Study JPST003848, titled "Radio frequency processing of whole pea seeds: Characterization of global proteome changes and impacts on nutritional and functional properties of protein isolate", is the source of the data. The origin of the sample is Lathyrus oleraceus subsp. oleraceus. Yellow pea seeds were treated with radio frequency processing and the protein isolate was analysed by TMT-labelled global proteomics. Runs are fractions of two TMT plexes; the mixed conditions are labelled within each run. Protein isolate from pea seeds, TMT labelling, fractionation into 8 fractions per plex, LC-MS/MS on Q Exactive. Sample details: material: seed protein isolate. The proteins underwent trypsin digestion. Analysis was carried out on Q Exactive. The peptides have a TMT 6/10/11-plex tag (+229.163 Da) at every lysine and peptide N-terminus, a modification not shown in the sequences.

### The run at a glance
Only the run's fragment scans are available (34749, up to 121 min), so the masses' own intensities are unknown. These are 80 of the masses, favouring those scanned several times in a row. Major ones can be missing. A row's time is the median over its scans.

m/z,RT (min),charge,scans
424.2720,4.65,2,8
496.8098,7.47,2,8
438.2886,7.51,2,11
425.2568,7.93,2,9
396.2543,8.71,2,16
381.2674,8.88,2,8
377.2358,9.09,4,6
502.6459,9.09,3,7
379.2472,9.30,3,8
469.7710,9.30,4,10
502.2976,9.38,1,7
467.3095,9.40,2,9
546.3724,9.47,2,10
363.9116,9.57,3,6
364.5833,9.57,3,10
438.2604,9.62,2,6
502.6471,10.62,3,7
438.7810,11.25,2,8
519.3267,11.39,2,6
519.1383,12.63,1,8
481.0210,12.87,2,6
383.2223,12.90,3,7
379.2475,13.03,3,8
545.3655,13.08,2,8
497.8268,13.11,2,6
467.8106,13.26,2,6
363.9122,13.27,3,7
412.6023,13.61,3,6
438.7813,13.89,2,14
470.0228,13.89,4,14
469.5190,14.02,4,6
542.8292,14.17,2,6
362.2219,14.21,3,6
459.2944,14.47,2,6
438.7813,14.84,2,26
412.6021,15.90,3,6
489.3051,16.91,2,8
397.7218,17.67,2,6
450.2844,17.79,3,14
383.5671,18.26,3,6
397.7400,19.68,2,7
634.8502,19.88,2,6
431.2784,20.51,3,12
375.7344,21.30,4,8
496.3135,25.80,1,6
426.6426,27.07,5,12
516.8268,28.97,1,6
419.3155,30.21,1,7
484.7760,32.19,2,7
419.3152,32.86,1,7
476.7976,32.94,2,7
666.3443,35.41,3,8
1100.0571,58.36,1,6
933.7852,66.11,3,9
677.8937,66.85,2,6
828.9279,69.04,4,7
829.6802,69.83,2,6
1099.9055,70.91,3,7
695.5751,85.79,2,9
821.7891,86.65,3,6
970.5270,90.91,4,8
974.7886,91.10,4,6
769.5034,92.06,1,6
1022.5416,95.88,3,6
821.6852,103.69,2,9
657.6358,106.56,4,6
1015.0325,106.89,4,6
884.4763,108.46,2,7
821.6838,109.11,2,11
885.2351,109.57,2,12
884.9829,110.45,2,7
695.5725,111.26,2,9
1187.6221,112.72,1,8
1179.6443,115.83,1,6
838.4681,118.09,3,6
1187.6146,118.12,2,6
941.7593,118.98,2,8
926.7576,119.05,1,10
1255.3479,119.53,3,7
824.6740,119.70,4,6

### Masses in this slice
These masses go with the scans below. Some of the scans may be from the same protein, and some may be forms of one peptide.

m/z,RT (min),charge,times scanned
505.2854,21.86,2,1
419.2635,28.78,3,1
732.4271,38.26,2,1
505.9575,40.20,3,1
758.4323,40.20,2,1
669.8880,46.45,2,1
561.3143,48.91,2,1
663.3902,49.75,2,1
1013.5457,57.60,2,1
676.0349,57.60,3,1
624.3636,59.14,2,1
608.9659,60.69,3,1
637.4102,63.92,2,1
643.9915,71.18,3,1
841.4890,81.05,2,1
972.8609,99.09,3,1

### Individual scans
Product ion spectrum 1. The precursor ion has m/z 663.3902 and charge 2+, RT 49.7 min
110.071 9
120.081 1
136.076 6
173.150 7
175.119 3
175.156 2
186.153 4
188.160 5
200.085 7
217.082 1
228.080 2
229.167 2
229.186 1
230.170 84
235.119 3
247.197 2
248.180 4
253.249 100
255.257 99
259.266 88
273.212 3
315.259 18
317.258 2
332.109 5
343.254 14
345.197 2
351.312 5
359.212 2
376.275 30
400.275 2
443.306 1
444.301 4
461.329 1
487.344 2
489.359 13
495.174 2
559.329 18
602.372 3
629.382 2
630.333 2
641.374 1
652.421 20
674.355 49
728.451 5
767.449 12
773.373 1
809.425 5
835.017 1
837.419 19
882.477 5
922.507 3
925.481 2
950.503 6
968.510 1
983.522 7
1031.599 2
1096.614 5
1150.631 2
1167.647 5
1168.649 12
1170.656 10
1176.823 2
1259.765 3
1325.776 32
Assigned peaks: 376.275: y_1 | 489.359: y_2 | 652.421: y_3 | 767.449: y_4 | 882.477: y_5 | 983.522: y_6 | 343.254: b_1 | 444.301: b_2 | 559.329: b_3 | 674.355: b_4 | 837.419: b_5 | 950.503: b_6 | 315.259: a_1 | 809.425: a_5 | 922.507: a_6 | 1325.776: parent | 332.109: internal TDD | 495.174: internal TDDY | 136.076: immonium Y | 230.170: cleaved tag
Best hit: LTDDYIK
How sure: 99%
Lower-ranked matches: none

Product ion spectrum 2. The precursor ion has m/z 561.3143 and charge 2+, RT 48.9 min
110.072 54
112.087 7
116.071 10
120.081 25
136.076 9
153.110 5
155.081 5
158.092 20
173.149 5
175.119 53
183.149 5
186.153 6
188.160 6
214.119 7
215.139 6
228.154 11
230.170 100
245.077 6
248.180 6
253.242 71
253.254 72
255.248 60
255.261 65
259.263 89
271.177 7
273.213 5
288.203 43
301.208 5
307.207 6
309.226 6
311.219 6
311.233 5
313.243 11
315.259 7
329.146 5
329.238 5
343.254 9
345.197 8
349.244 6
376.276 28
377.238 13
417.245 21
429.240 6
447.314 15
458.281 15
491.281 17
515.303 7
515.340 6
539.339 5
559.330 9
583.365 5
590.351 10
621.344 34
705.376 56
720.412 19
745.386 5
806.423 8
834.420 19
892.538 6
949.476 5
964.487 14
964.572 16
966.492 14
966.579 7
Assigned peaks: 175.119: y_1 | 288.203: y_2 | 417.245: y_3 | 745.386: y_6 | 377.238: b_1 | 491.281: b_2 | 590.351: b_3 | 705.376: b_4 | 834.420: b_5 | 158.092: y_1-NH3 | 271.177: y_2-NH3 | 349.244: a_1 | 806.423: a_5 | 329.146: internal NVD | 112.087: immonium R-NH3 | 120.081: immonium F | 230.170: cleaved tag
Best hit: FNVDELR
How sure: 50%
Lower-ranked matches: FNVDEIR (confidence 50%)

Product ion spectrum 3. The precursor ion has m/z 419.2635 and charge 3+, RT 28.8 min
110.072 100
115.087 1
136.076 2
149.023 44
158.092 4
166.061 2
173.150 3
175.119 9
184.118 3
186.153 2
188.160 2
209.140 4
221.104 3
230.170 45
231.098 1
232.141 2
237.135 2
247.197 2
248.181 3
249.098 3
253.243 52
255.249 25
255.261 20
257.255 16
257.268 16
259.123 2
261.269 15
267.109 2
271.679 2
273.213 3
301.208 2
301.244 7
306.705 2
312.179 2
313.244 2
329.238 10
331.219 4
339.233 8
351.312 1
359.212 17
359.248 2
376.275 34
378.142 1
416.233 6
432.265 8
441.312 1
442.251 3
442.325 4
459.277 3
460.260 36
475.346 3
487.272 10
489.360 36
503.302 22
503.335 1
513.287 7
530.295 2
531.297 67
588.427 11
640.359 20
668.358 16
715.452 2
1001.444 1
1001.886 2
Assigned peaks: 376.275: y_1 | 489.360: y_2 | 588.427: y_3 | 359.212: b_1 | 460.260: b_2 | 531.297: b_3 | 668.358: b_4 | 359.248: y_1-NH3 | 442.251: b_2-H2O | 513.287: b_3-H2O | 331.219: a_1 | 432.265: a_2 | 503.302: a_3 | 640.359: a_4 | 209.140: internal HV-CO | 237.135: internal HV | 110.072: immonium H | 230.170: cleaved tag
Best hit: ETAHVLK
How sure: 99%
Lower-ranked matches: none

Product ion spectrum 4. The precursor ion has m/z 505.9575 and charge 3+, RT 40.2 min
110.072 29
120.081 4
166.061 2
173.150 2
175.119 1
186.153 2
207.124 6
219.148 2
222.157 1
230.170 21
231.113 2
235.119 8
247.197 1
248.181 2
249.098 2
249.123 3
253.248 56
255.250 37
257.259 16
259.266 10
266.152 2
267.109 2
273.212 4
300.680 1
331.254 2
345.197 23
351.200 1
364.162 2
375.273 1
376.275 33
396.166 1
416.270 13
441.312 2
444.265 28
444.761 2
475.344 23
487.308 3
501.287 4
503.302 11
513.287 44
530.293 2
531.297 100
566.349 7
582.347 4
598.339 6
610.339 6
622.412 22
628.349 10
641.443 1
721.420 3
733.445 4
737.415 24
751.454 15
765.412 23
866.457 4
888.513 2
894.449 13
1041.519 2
Assigned peaks: 376.275: y_1 | 475.344: y_2 | 622.412: y_3 | 751.454: y_4 | 888.513: y_5 | 444.761: y_5++ | 345.197: b_1 | 444.265: b_2 | 531.297: b_3 | 628.349: b_4 | 765.412: b_5 | 894.449: b_6 | 1041.519: b_7 | 733.445: y_4-H2O | 513.287: b_3-H2O | 610.339: b_4-H2O | 416.270: a_2 | 503.302: a_3 | 737.415: a_5 | 866.457: a_6 | 207.124: internal PH-CO | 235.119: internal PH | 249.098: internal HE-H2O | 267.109: internal HE | 364.162: internal PHE | 110.072: immonium H | 120.081: immonium F | 230.170: cleaved tag
Best hit: DVSPHEFVK
How sure: 99%
Lower-ranked matches: none

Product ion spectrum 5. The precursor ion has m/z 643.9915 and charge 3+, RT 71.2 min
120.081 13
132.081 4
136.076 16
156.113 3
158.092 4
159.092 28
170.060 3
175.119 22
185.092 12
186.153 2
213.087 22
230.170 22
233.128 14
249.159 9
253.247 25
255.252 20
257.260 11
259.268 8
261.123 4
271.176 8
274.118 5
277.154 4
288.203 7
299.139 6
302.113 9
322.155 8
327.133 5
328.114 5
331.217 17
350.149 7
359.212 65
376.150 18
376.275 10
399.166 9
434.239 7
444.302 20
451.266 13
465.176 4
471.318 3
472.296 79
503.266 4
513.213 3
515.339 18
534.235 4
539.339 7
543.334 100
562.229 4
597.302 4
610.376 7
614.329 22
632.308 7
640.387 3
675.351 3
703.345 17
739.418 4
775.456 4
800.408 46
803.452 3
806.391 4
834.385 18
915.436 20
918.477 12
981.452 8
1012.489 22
Assigned peaks: 175.119: y_1 | 288.203: y_2 | 451.266: y_3 | 614.329: y_4 | 800.408: y_5 | 915.436: y_6 | 1012.489: y_7 | 359.212: b_1 | 472.296: b_2 | 543.334: b_3 | 640.387: b_4 | 803.452: b_5 | 918.477: b_6 | 158.092: y_1-NH3 | 271.176: y_2-NH3 | 434.239: y_3-NH3 | 597.302: y_4-NH3 | 331.217: a_1 | 444.302: a_2 | 515.339: a_3 | 775.456: a_5 | 185.092: internal DP-CO | 213.087: internal DP | 233.128: internal PY-CO | 249.159: internal YI-CO | 261.123: internal PY | 274.118: internal DW-CO | 277.154: internal YI | 299.139: internal YY-CO | 302.113: internal DW | 322.155: internal WY-CO | 327.133: internal YY | 328.114: internal DPD | 350.149: internal WY | 376.150: internal PYD | 399.166: internal PDW | 465.176: internal DWY | 513.213: internal WYY | 562.229: internal PDWY | 136.076: immonium Y | 159.092: immonium W | 230.170: cleaved tag
Best hit: ELAPYDPDWYYIR
How sure: 99%
Lower-ranked matches: none

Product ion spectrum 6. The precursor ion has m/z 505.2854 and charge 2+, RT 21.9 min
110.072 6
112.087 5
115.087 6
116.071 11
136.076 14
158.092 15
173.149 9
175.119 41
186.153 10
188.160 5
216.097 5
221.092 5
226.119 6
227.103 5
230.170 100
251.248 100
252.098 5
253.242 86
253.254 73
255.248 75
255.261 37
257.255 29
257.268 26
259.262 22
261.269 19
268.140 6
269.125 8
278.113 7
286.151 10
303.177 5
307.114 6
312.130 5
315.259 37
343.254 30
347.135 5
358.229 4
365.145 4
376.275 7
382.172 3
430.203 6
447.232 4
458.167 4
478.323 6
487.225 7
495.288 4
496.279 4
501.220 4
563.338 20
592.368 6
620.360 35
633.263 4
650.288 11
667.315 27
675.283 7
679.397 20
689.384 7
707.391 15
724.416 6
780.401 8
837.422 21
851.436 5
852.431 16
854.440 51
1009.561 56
Assigned peaks: 175.119: y_1 | 303.177: y_2 | 447.232: y_4 | 667.315: y_6 | 343.254: b_1 | 563.338: b_3 | 620.360: b_4 | 707.391: b_5 | 158.092: y_1-NH3 | 286.151: y_2-NH3 | 430.203: y_4-NH3 | 487.225: y_5-NH3 | 650.288: y_6-NH3 | 689.384: b_5-H2O | 315.259: a_1 | 478.323: a_2 | 592.368: a_4 | 679.397: a_5 | 496.279: parent-H2O++ | 1009.561: parent | 278.113: internal YGG | 365.145: internal YGGS | 112.087: immonium R-NH3 | 136.076: immonium Y | 230.170: cleaved tag
Best hit: IYGGSQR
How sure: 99%
Lower-ranked matches: none

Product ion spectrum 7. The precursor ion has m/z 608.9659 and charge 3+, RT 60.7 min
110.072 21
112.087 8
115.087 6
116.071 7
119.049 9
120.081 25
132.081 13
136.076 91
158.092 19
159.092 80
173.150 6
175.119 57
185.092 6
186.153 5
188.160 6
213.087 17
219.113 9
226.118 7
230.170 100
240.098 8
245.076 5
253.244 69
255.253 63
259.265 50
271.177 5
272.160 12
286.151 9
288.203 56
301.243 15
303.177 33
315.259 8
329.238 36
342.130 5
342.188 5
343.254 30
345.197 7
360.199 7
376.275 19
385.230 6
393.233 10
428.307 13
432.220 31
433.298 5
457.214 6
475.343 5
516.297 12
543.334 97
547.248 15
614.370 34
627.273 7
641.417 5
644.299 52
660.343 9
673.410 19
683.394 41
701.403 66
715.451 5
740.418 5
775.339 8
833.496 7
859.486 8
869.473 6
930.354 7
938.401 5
Assigned peaks: 175.119: y_1 | 303.177: y_2 | 432.220: y_3 | 547.248: y_4 | 644.299: y_5 | 775.339: y_6 | 938.401: y_7 | 329.238: b_1 | 428.307: b_2 | 543.334: b_3 | 614.370: b_4 | 701.403: b_5 | 158.092: y_1-NH3 | 286.151: y_2-NH3 | 627.273: y_5-NH3 | 683.394: b_5-H2O | 869.473: b_6-H2O | 301.243: a_1 | 673.410: a_5 | 185.092: internal PD-CO | 213.087: internal PD | 245.076: internal DE | 342.130: internal PDE | 112.087: immonium R-NH3 | 136.076: immonium Y | 159.092: immonium W | 230.170: cleaved tag
Best hit: VVDASWYMPDEQR
How sure: 99%
Lower-ranked matches: none

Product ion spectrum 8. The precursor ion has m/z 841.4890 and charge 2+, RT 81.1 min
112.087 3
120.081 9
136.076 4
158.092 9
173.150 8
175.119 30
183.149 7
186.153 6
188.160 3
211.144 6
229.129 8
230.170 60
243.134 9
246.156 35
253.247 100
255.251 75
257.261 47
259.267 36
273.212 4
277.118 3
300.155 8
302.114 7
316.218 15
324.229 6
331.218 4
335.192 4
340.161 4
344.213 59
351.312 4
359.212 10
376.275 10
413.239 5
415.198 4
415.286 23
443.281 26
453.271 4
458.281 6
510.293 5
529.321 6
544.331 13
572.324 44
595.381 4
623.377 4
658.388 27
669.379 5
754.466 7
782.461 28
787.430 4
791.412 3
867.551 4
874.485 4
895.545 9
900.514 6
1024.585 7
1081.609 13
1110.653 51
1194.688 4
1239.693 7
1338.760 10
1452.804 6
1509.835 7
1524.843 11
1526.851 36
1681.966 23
Assigned peaks: 175.119: y_1 | 246.156: y_2 | 658.388: y_6 | 787.430: y_7 | 900.514: y_8 | 1110.653: y_10 | 1239.693: y_11 | 1338.760: y_12 | 344.213: b_1 | 443.281: b_2 | 572.324: b_3 | 669.379: b_4 | 782.461: b_5 | 895.545: b_6 | 1024.585: b_7 | 1081.609: b_8 | 1194.688: b_9 | 158.092: y_1-NH3 | 229.129: y_2-NH3 | 316.218: a_1 | 415.286: a_2 | 544.331: a_3 | 754.466: a_5 | 867.551: a_6 | 1681.966: parent | 183.149: internal PL-CO | 211.144: internal PL | 243.134: internal LE | 300.155: internal LEG | 324.229: internal PLL | 413.239: internal LLEG | 453.271: internal EPLL | 510.293: internal PLLEG | 623.377: internal PLLEGL | 112.087: immonium R-NH3 | 230.170: cleaved tag
Best hit: NVEPLLEGLLEAR
How sure: 99%
Lower-ranked matches: none

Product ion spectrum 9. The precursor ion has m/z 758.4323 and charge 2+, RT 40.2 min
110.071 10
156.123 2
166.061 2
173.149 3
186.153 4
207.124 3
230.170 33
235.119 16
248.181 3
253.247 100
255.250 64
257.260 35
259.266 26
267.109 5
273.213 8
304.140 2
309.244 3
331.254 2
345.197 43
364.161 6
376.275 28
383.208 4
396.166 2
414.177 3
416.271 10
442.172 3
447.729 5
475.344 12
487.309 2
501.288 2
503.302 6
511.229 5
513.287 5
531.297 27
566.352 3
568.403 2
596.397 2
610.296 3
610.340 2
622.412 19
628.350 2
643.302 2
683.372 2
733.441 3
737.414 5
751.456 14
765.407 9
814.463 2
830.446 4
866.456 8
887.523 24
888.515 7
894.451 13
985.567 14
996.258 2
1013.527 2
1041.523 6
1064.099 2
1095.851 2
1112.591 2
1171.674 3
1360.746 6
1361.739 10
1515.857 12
Same neutral mass as scan 4, at another charge and at about the same time. Recurring here: that scan's b_5, b_6, b_7, y_1, y_2, y_3, y_4 and y_5.
Assigned peaks: 376.275: y_1 | 475.344: y_2 | 622.412: y_3 | 751.456: y_4 | 888.515: y_5 | 985.567: y_6 | 1171.674: y_8 | 345.197: b_1 | 531.297: b_3 | 628.350: b_4 | 765.407: b_5 | 383.208: b_5++ | 894.451: b_6 | 447.729: b_6++ | 1041.523: b_7 | 733.441: y_4-H2O | 513.287: b_3-H2O | 610.340: b_4-H2O | 416.271: a_2 | 503.302: a_3 | 737.414: a_5 | 866.456: a_6 | 1013.527: a_7 | 1515.857: parent | 364.161: internal PHE | 396.166: internal HEF-H2O | 414.177: internal HEF | 511.229: internal PHEF | 610.296: internal PHEFV | 110.071: immonium H | 230.170: cleaved tag
Best hit: DVSPHEFVK
How sure: 99%
Lower-ranked matches: none

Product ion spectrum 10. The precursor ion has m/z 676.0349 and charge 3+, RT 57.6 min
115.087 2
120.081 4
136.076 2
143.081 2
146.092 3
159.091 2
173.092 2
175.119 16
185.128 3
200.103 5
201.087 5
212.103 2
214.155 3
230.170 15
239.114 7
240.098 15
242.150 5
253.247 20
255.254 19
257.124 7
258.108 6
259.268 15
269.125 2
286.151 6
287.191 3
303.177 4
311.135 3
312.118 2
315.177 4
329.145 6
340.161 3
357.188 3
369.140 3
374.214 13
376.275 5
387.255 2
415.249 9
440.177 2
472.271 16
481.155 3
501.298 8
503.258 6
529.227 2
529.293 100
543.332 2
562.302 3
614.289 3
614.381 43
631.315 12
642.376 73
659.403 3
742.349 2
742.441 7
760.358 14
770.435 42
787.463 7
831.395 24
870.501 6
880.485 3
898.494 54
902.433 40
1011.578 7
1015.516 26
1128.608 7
Assigned peaks: 175.119: y_1 | 303.177: y_2 | 374.214: y_3 | 503.258: y_4 | 631.315: y_5 | 760.358: y_6 | 831.395: y_7 | 902.433: y_8 | 1015.516: y_9 | 1128.608: y_10 | 287.191: b_1 | 415.249: b_2 | 472.271: b_3 | 529.293: b_4 | 642.376: b_5 | 770.435: b_6 | 898.494: b_7 | 1011.578: b_8 | 286.151: y_2-NH3 | 357.188: y_3-NH3 | 614.289: y_5-NH3 | 742.349: y_6-H2O | 880.485: b_7-H2O | 387.255: a_2 | 501.298: a_4 | 614.381: a_5 | 742.441: a_6 | 870.501: a_7 | 115.087: internal AA-CO | 143.081: internal AA | 173.092: internal AE-CO | 185.128: internal LA | 200.103: internal AQ | 201.087: internal AE | 214.155: internal IQ-CO | 240.098: internal EQ-H2O | 242.150: internal IQ | 257.124: internal QQ | 258.108: internal EQ | 311.135: internal AEQ-H2O | 329.145: internal AEQ | 230.170: cleaved tag
Best hit: GQGGIQQLLAAEQEAQR
How sure: 99%
Lower-ranked matches: none

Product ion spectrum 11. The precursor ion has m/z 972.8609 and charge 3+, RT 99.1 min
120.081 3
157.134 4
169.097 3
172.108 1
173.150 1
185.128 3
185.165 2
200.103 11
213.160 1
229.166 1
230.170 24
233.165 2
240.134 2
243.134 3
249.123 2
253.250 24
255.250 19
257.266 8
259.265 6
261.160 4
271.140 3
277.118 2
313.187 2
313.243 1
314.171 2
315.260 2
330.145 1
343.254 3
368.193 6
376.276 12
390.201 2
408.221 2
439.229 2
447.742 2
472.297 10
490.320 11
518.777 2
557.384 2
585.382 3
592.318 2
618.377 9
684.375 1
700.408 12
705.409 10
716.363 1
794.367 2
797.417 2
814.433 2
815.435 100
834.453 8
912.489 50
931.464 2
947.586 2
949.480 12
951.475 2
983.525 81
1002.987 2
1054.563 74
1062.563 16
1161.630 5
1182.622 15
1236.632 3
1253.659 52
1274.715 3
Assigned peaks: 376.276: y_1 | 490.320: y_2 | 618.377: y_3 | 705.409: y_4 | 834.453: y_5 | 949.480: y_6 | 1062.563: y_7 | 1161.630: y_8 | 1274.715: y_9 | 343.254: b_1 | 472.297: b_2 | 585.382: b_3 | 700.408: b_4 | 815.435: b_5 | 912.489: b_6 | 983.525: b_7 | 1054.563: b_8 | 1182.622: b_9 | 1253.659: b_10 | 931.464: y_6-H2O | 1236.632: b_10-NH3 | 315.260: a_1 | 557.384: a_3 | 157.134: internal AI-CO | 169.097: internal PA | 172.108: internal AQ-CO | 185.128: internal AI | 185.165: internal LV-CO | 200.103: internal AQ | 213.160: internal LV | 233.165: internal FL-CO | 240.134: internal PAA | 243.134: internal EI | 249.123: internal EF-CO | 261.160: internal FL | 271.140: internal AAQ | 277.118: internal EF | 313.187: internal QAI | 314.171: internal AIE | 368.193: internal PAAQ | 390.201: internal IEF | 439.229: internal PAAQA | 120.081: immonium F | 230.170: cleaved tag
Best hit: IEIDDPAAQAIEFLVIDESQNK
How sure: 99%
Lower-ranked matches: none

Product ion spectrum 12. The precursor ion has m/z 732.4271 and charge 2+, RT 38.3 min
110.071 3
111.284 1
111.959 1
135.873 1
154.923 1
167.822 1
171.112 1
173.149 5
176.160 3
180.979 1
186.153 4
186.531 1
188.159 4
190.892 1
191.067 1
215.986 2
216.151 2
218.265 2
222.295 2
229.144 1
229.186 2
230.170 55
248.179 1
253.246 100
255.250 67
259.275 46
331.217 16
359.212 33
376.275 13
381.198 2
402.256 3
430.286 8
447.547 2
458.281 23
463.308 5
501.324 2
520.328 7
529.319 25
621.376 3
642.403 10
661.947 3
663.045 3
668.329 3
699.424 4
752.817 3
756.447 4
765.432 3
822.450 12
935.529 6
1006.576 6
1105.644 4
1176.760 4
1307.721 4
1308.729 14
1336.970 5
Assigned peaks: 376.275: y_1 | 463.308: y_2 | 520.328: y_3 | 621.376: y_4 | 765.432: y_6 | 822.450: y_7 | 935.529: y_8 | 1006.576: y_9 | 1105.644: y_10 | 359.212: b_1 | 458.281: b_2 | 529.319: b_3 | 642.403: b_4 | 699.424: b_5 | 756.447: b_6 | 331.217: a_1 | 430.286: a_2 | 501.324: a_3 | 230.170: cleaved tag
Best hit: EVALGGSTGSK
How sure: 99%
Lower-ranked matches: none

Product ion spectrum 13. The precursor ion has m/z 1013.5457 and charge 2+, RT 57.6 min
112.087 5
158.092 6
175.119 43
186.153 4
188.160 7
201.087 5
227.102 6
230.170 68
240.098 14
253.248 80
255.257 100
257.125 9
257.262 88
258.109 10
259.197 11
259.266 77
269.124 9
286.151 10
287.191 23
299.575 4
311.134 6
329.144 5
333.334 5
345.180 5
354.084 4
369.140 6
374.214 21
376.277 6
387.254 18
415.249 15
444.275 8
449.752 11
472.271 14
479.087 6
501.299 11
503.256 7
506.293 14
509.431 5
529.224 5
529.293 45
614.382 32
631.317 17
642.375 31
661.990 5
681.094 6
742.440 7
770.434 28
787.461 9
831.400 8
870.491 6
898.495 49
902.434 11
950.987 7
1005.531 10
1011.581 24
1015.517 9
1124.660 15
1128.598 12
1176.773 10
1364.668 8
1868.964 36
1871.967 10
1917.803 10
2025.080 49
Same neutral mass as scan 10, at another charge and at about the same time. Shared peaks include that scan's y_1, y_3, y_4, y_5, y_7, y_8, y_9 and y_10.
Assigned peaks: 175.119: y_1 | 374.214: y_3 | 503.256: y_4 | 631.317: y_5 | 831.400: y_7 | 902.434: y_8 | 1015.517: y_9 | 1128.598: y_10 | 287.191: b_1 | 415.249: b_2 | 472.271: b_3 | 529.293: b_4 | 642.375: b_5 | 770.434: b_6 | 898.495: b_7 | 1011.581: b_8 | 1124.660: b_9 | 158.092: y_1-NH3 | 286.151: y_2-NH3 | 259.197: a_1 | 387.254: a_2 | 444.275: a_3 | 501.299: a_4 | 614.382: a_5 | 742.440: a_6 | 311.134: internal AEQ-H2O | 329.144: internal AEQ | 112.087: immonium R-NH3 | 230.170: cleaved tag
Best hit: GQGGIQQLLAAEQEAQR
How sure: 99%
Lower-ranked matches: none

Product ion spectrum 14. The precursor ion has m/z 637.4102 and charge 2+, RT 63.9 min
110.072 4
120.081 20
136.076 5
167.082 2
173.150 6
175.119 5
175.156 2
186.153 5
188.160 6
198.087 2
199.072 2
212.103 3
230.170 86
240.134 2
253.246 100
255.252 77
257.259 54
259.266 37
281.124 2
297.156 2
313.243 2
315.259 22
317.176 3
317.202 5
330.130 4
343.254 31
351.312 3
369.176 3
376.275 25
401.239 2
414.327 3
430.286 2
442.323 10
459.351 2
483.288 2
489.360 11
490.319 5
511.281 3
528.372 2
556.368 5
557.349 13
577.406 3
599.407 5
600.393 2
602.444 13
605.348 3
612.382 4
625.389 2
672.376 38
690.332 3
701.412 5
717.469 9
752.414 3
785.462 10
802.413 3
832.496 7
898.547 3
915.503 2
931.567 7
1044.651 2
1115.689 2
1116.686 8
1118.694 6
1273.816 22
Assigned peaks: 376.275: y_1 | 489.360: y_2 | 602.444: y_3 | 717.469: y_4 | 832.496: y_5 | 931.567: y_6 | 343.254: b_1 | 442.323: b_2 | 557.349: b_3 | 672.376: b_4 | 785.462: b_5 | 898.547: b_6 | 315.259: a_1 | 414.327: a_2 | 1273.816: parent | 330.130: internal VDD | 230.170: cleaved tag
Best hit: IVDDLLK
How sure: 98%
Lower-ranked matches: none

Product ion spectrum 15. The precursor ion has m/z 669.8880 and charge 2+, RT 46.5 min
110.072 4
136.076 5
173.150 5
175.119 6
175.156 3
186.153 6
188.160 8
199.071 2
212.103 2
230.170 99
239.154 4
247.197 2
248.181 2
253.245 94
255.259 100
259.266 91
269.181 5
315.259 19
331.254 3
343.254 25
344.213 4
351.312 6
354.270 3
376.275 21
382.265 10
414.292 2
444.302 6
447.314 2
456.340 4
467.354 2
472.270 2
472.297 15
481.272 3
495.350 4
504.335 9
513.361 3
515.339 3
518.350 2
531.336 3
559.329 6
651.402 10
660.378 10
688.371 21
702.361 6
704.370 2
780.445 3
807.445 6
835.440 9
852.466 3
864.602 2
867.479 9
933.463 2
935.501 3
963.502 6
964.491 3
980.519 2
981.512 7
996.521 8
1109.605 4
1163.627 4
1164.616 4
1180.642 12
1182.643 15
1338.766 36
Assigned peaks: 376.275: y_1 | 504.335: y_2 | 651.402: y_3 | 780.445: y_4 | 867.479: y_5 | 996.521: y_6 | 343.254: b_1 | 472.297: b_2 | 559.329: b_3 | 688.371: b_4 | 835.440: b_5 | 963.502: b_6 | 315.259: a_1 | 444.302: a_2 | 531.336: a_3 | 660.378: a_4 | 807.445: a_5 | 935.501: a_6 | 1338.766: parent | 230.170: cleaved tag
Best hit: LESEFQK
How sure: 99%
Lower-ranked matches: none

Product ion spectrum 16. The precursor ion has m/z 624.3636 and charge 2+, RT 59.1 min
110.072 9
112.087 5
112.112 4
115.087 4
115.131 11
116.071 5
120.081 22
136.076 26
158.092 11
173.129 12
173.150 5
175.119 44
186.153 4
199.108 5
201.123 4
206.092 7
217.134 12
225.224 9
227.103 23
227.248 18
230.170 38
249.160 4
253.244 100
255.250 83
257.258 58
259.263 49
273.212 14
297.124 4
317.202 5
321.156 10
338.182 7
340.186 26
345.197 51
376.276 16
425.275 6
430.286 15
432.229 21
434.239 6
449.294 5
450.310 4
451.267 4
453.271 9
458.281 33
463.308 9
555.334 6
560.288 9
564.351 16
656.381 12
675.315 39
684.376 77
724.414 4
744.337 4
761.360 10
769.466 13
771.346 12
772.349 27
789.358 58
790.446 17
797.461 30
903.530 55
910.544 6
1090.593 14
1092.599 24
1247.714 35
Assigned peaks: 175.119: y_1 | 338.182: y_2 | 451.267: y_3 | 564.351: y_4 | 790.446: y_6 | 903.530: y_7 | 345.197: b_1 | 458.281: b_2 | 555.334: b_3 | 684.376: b_4 | 797.461: b_5 | 910.544: b_6 | 158.092: y_1-NH3 | 321.156: y_2-NH3 | 434.239: y_3-NH3 | 317.202: a_1 | 430.286: a_2 | 656.381: a_4 | 769.466: a_5 | 1247.714: parent | 340.186: internal LPE | 453.271: internal LPEI | 112.087: immonium R-NH3 | 136.076: immonium Y | 230.170: cleaved tag
Best hit: DLPEILYR
How sure: 99%
Lower-ranked matches: none

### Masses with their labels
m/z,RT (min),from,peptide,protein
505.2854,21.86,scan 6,IYGGSQR,Protein component of the small (40S) ribosomal subunit (A0A9D5ATF0)
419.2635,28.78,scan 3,ETAHVLK,Plant/T31B5-30 protein (A0A9D5BCE7)
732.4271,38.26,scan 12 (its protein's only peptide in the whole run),EVALGGSTGSK,Transmembrane protein (A0A9D4VL80) (rests on one peptide)
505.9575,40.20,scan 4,DVSPHEFVK,Protein component of the small (40S) ribosomal subunit (A0A9D5ATF0)
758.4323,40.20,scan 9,DVSPHEFVK,Protein component of the small (40S) ribosomal subunit (A0A9D5ATF0)
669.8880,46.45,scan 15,LESEFQK,V-type proton ATPase subunit G (A0A9D4W3V5)
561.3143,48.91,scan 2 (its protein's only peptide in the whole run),FNVDELR (I or L uncertain),SAP domain-containing protein (A0A9D4WN83) (rests on one peptide)
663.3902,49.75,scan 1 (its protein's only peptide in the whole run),LTDDYIK,"Ribosome-recycling factor, chloroplastic (A0A9D4W348) (rests on one peptide)"
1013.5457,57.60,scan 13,GQGGIQQLLAAEQEAQR,V-type proton ATPase subunit G (A0A9D4W3V5)
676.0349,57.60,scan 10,GQGGIQQLLAAEQEAQR,V-type proton ATPase subunit G (A0A9D4W3V5)
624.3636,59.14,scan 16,DLPEILYR,Plant/T31B5-30 protein (A0A9D5BCE7)
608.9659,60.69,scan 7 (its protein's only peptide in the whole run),VVDASWYMPDEQR,Sulfurtransferase (A0A9D4YKE6) (rests on one peptide)
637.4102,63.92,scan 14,IVDDLLK,Plant/T31B5-30 protein (A0A9D5BCE7)
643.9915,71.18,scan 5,ELAPYDPDWYYIR,Protein component of the small (40S) ribosomal subunit (A0A9D5ATF0)
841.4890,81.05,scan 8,NVEPLLEGLLEAR,Alpha-glucan water dikinase 1 (A0A9D4XFA3)
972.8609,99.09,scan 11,IEIDDPAAQAIEFLVIDESQNK,Alpha-glucan water dikinase 1 (A0A9D4XFA3)

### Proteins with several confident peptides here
- Scans 3, 14 and 16: 3 peptides of Plant/T31B5-30 protein (KIW84_023854, A0A9D5BCE7). These scans cover residues 176-183, 256-262 and 459-465 of its 671 residues.
- Scans 4, 5, 6 and 9: 3 peptides of Protein component of the small (40S) ribosomal subunit (KIW84_044808, A0A9D5ATF0). These scans cover residues 9-17, 45-57 and 79-85 of its 143 residues.
- Scans 8 and 11: 2 peptides of Alpha-glucan water dikinase 1 (KIW84_043385, A0A9D4XFA3). These scans cover residues 170-191 and 841-853 of its 1480 residues.
- Scans 10, 13 and 15: 2 peptides of V-type proton ATPase subunit G (KIW84_061941, A0A9D4W3V5). These scans cover residues 6-22 and 53-59 of its 110 residues.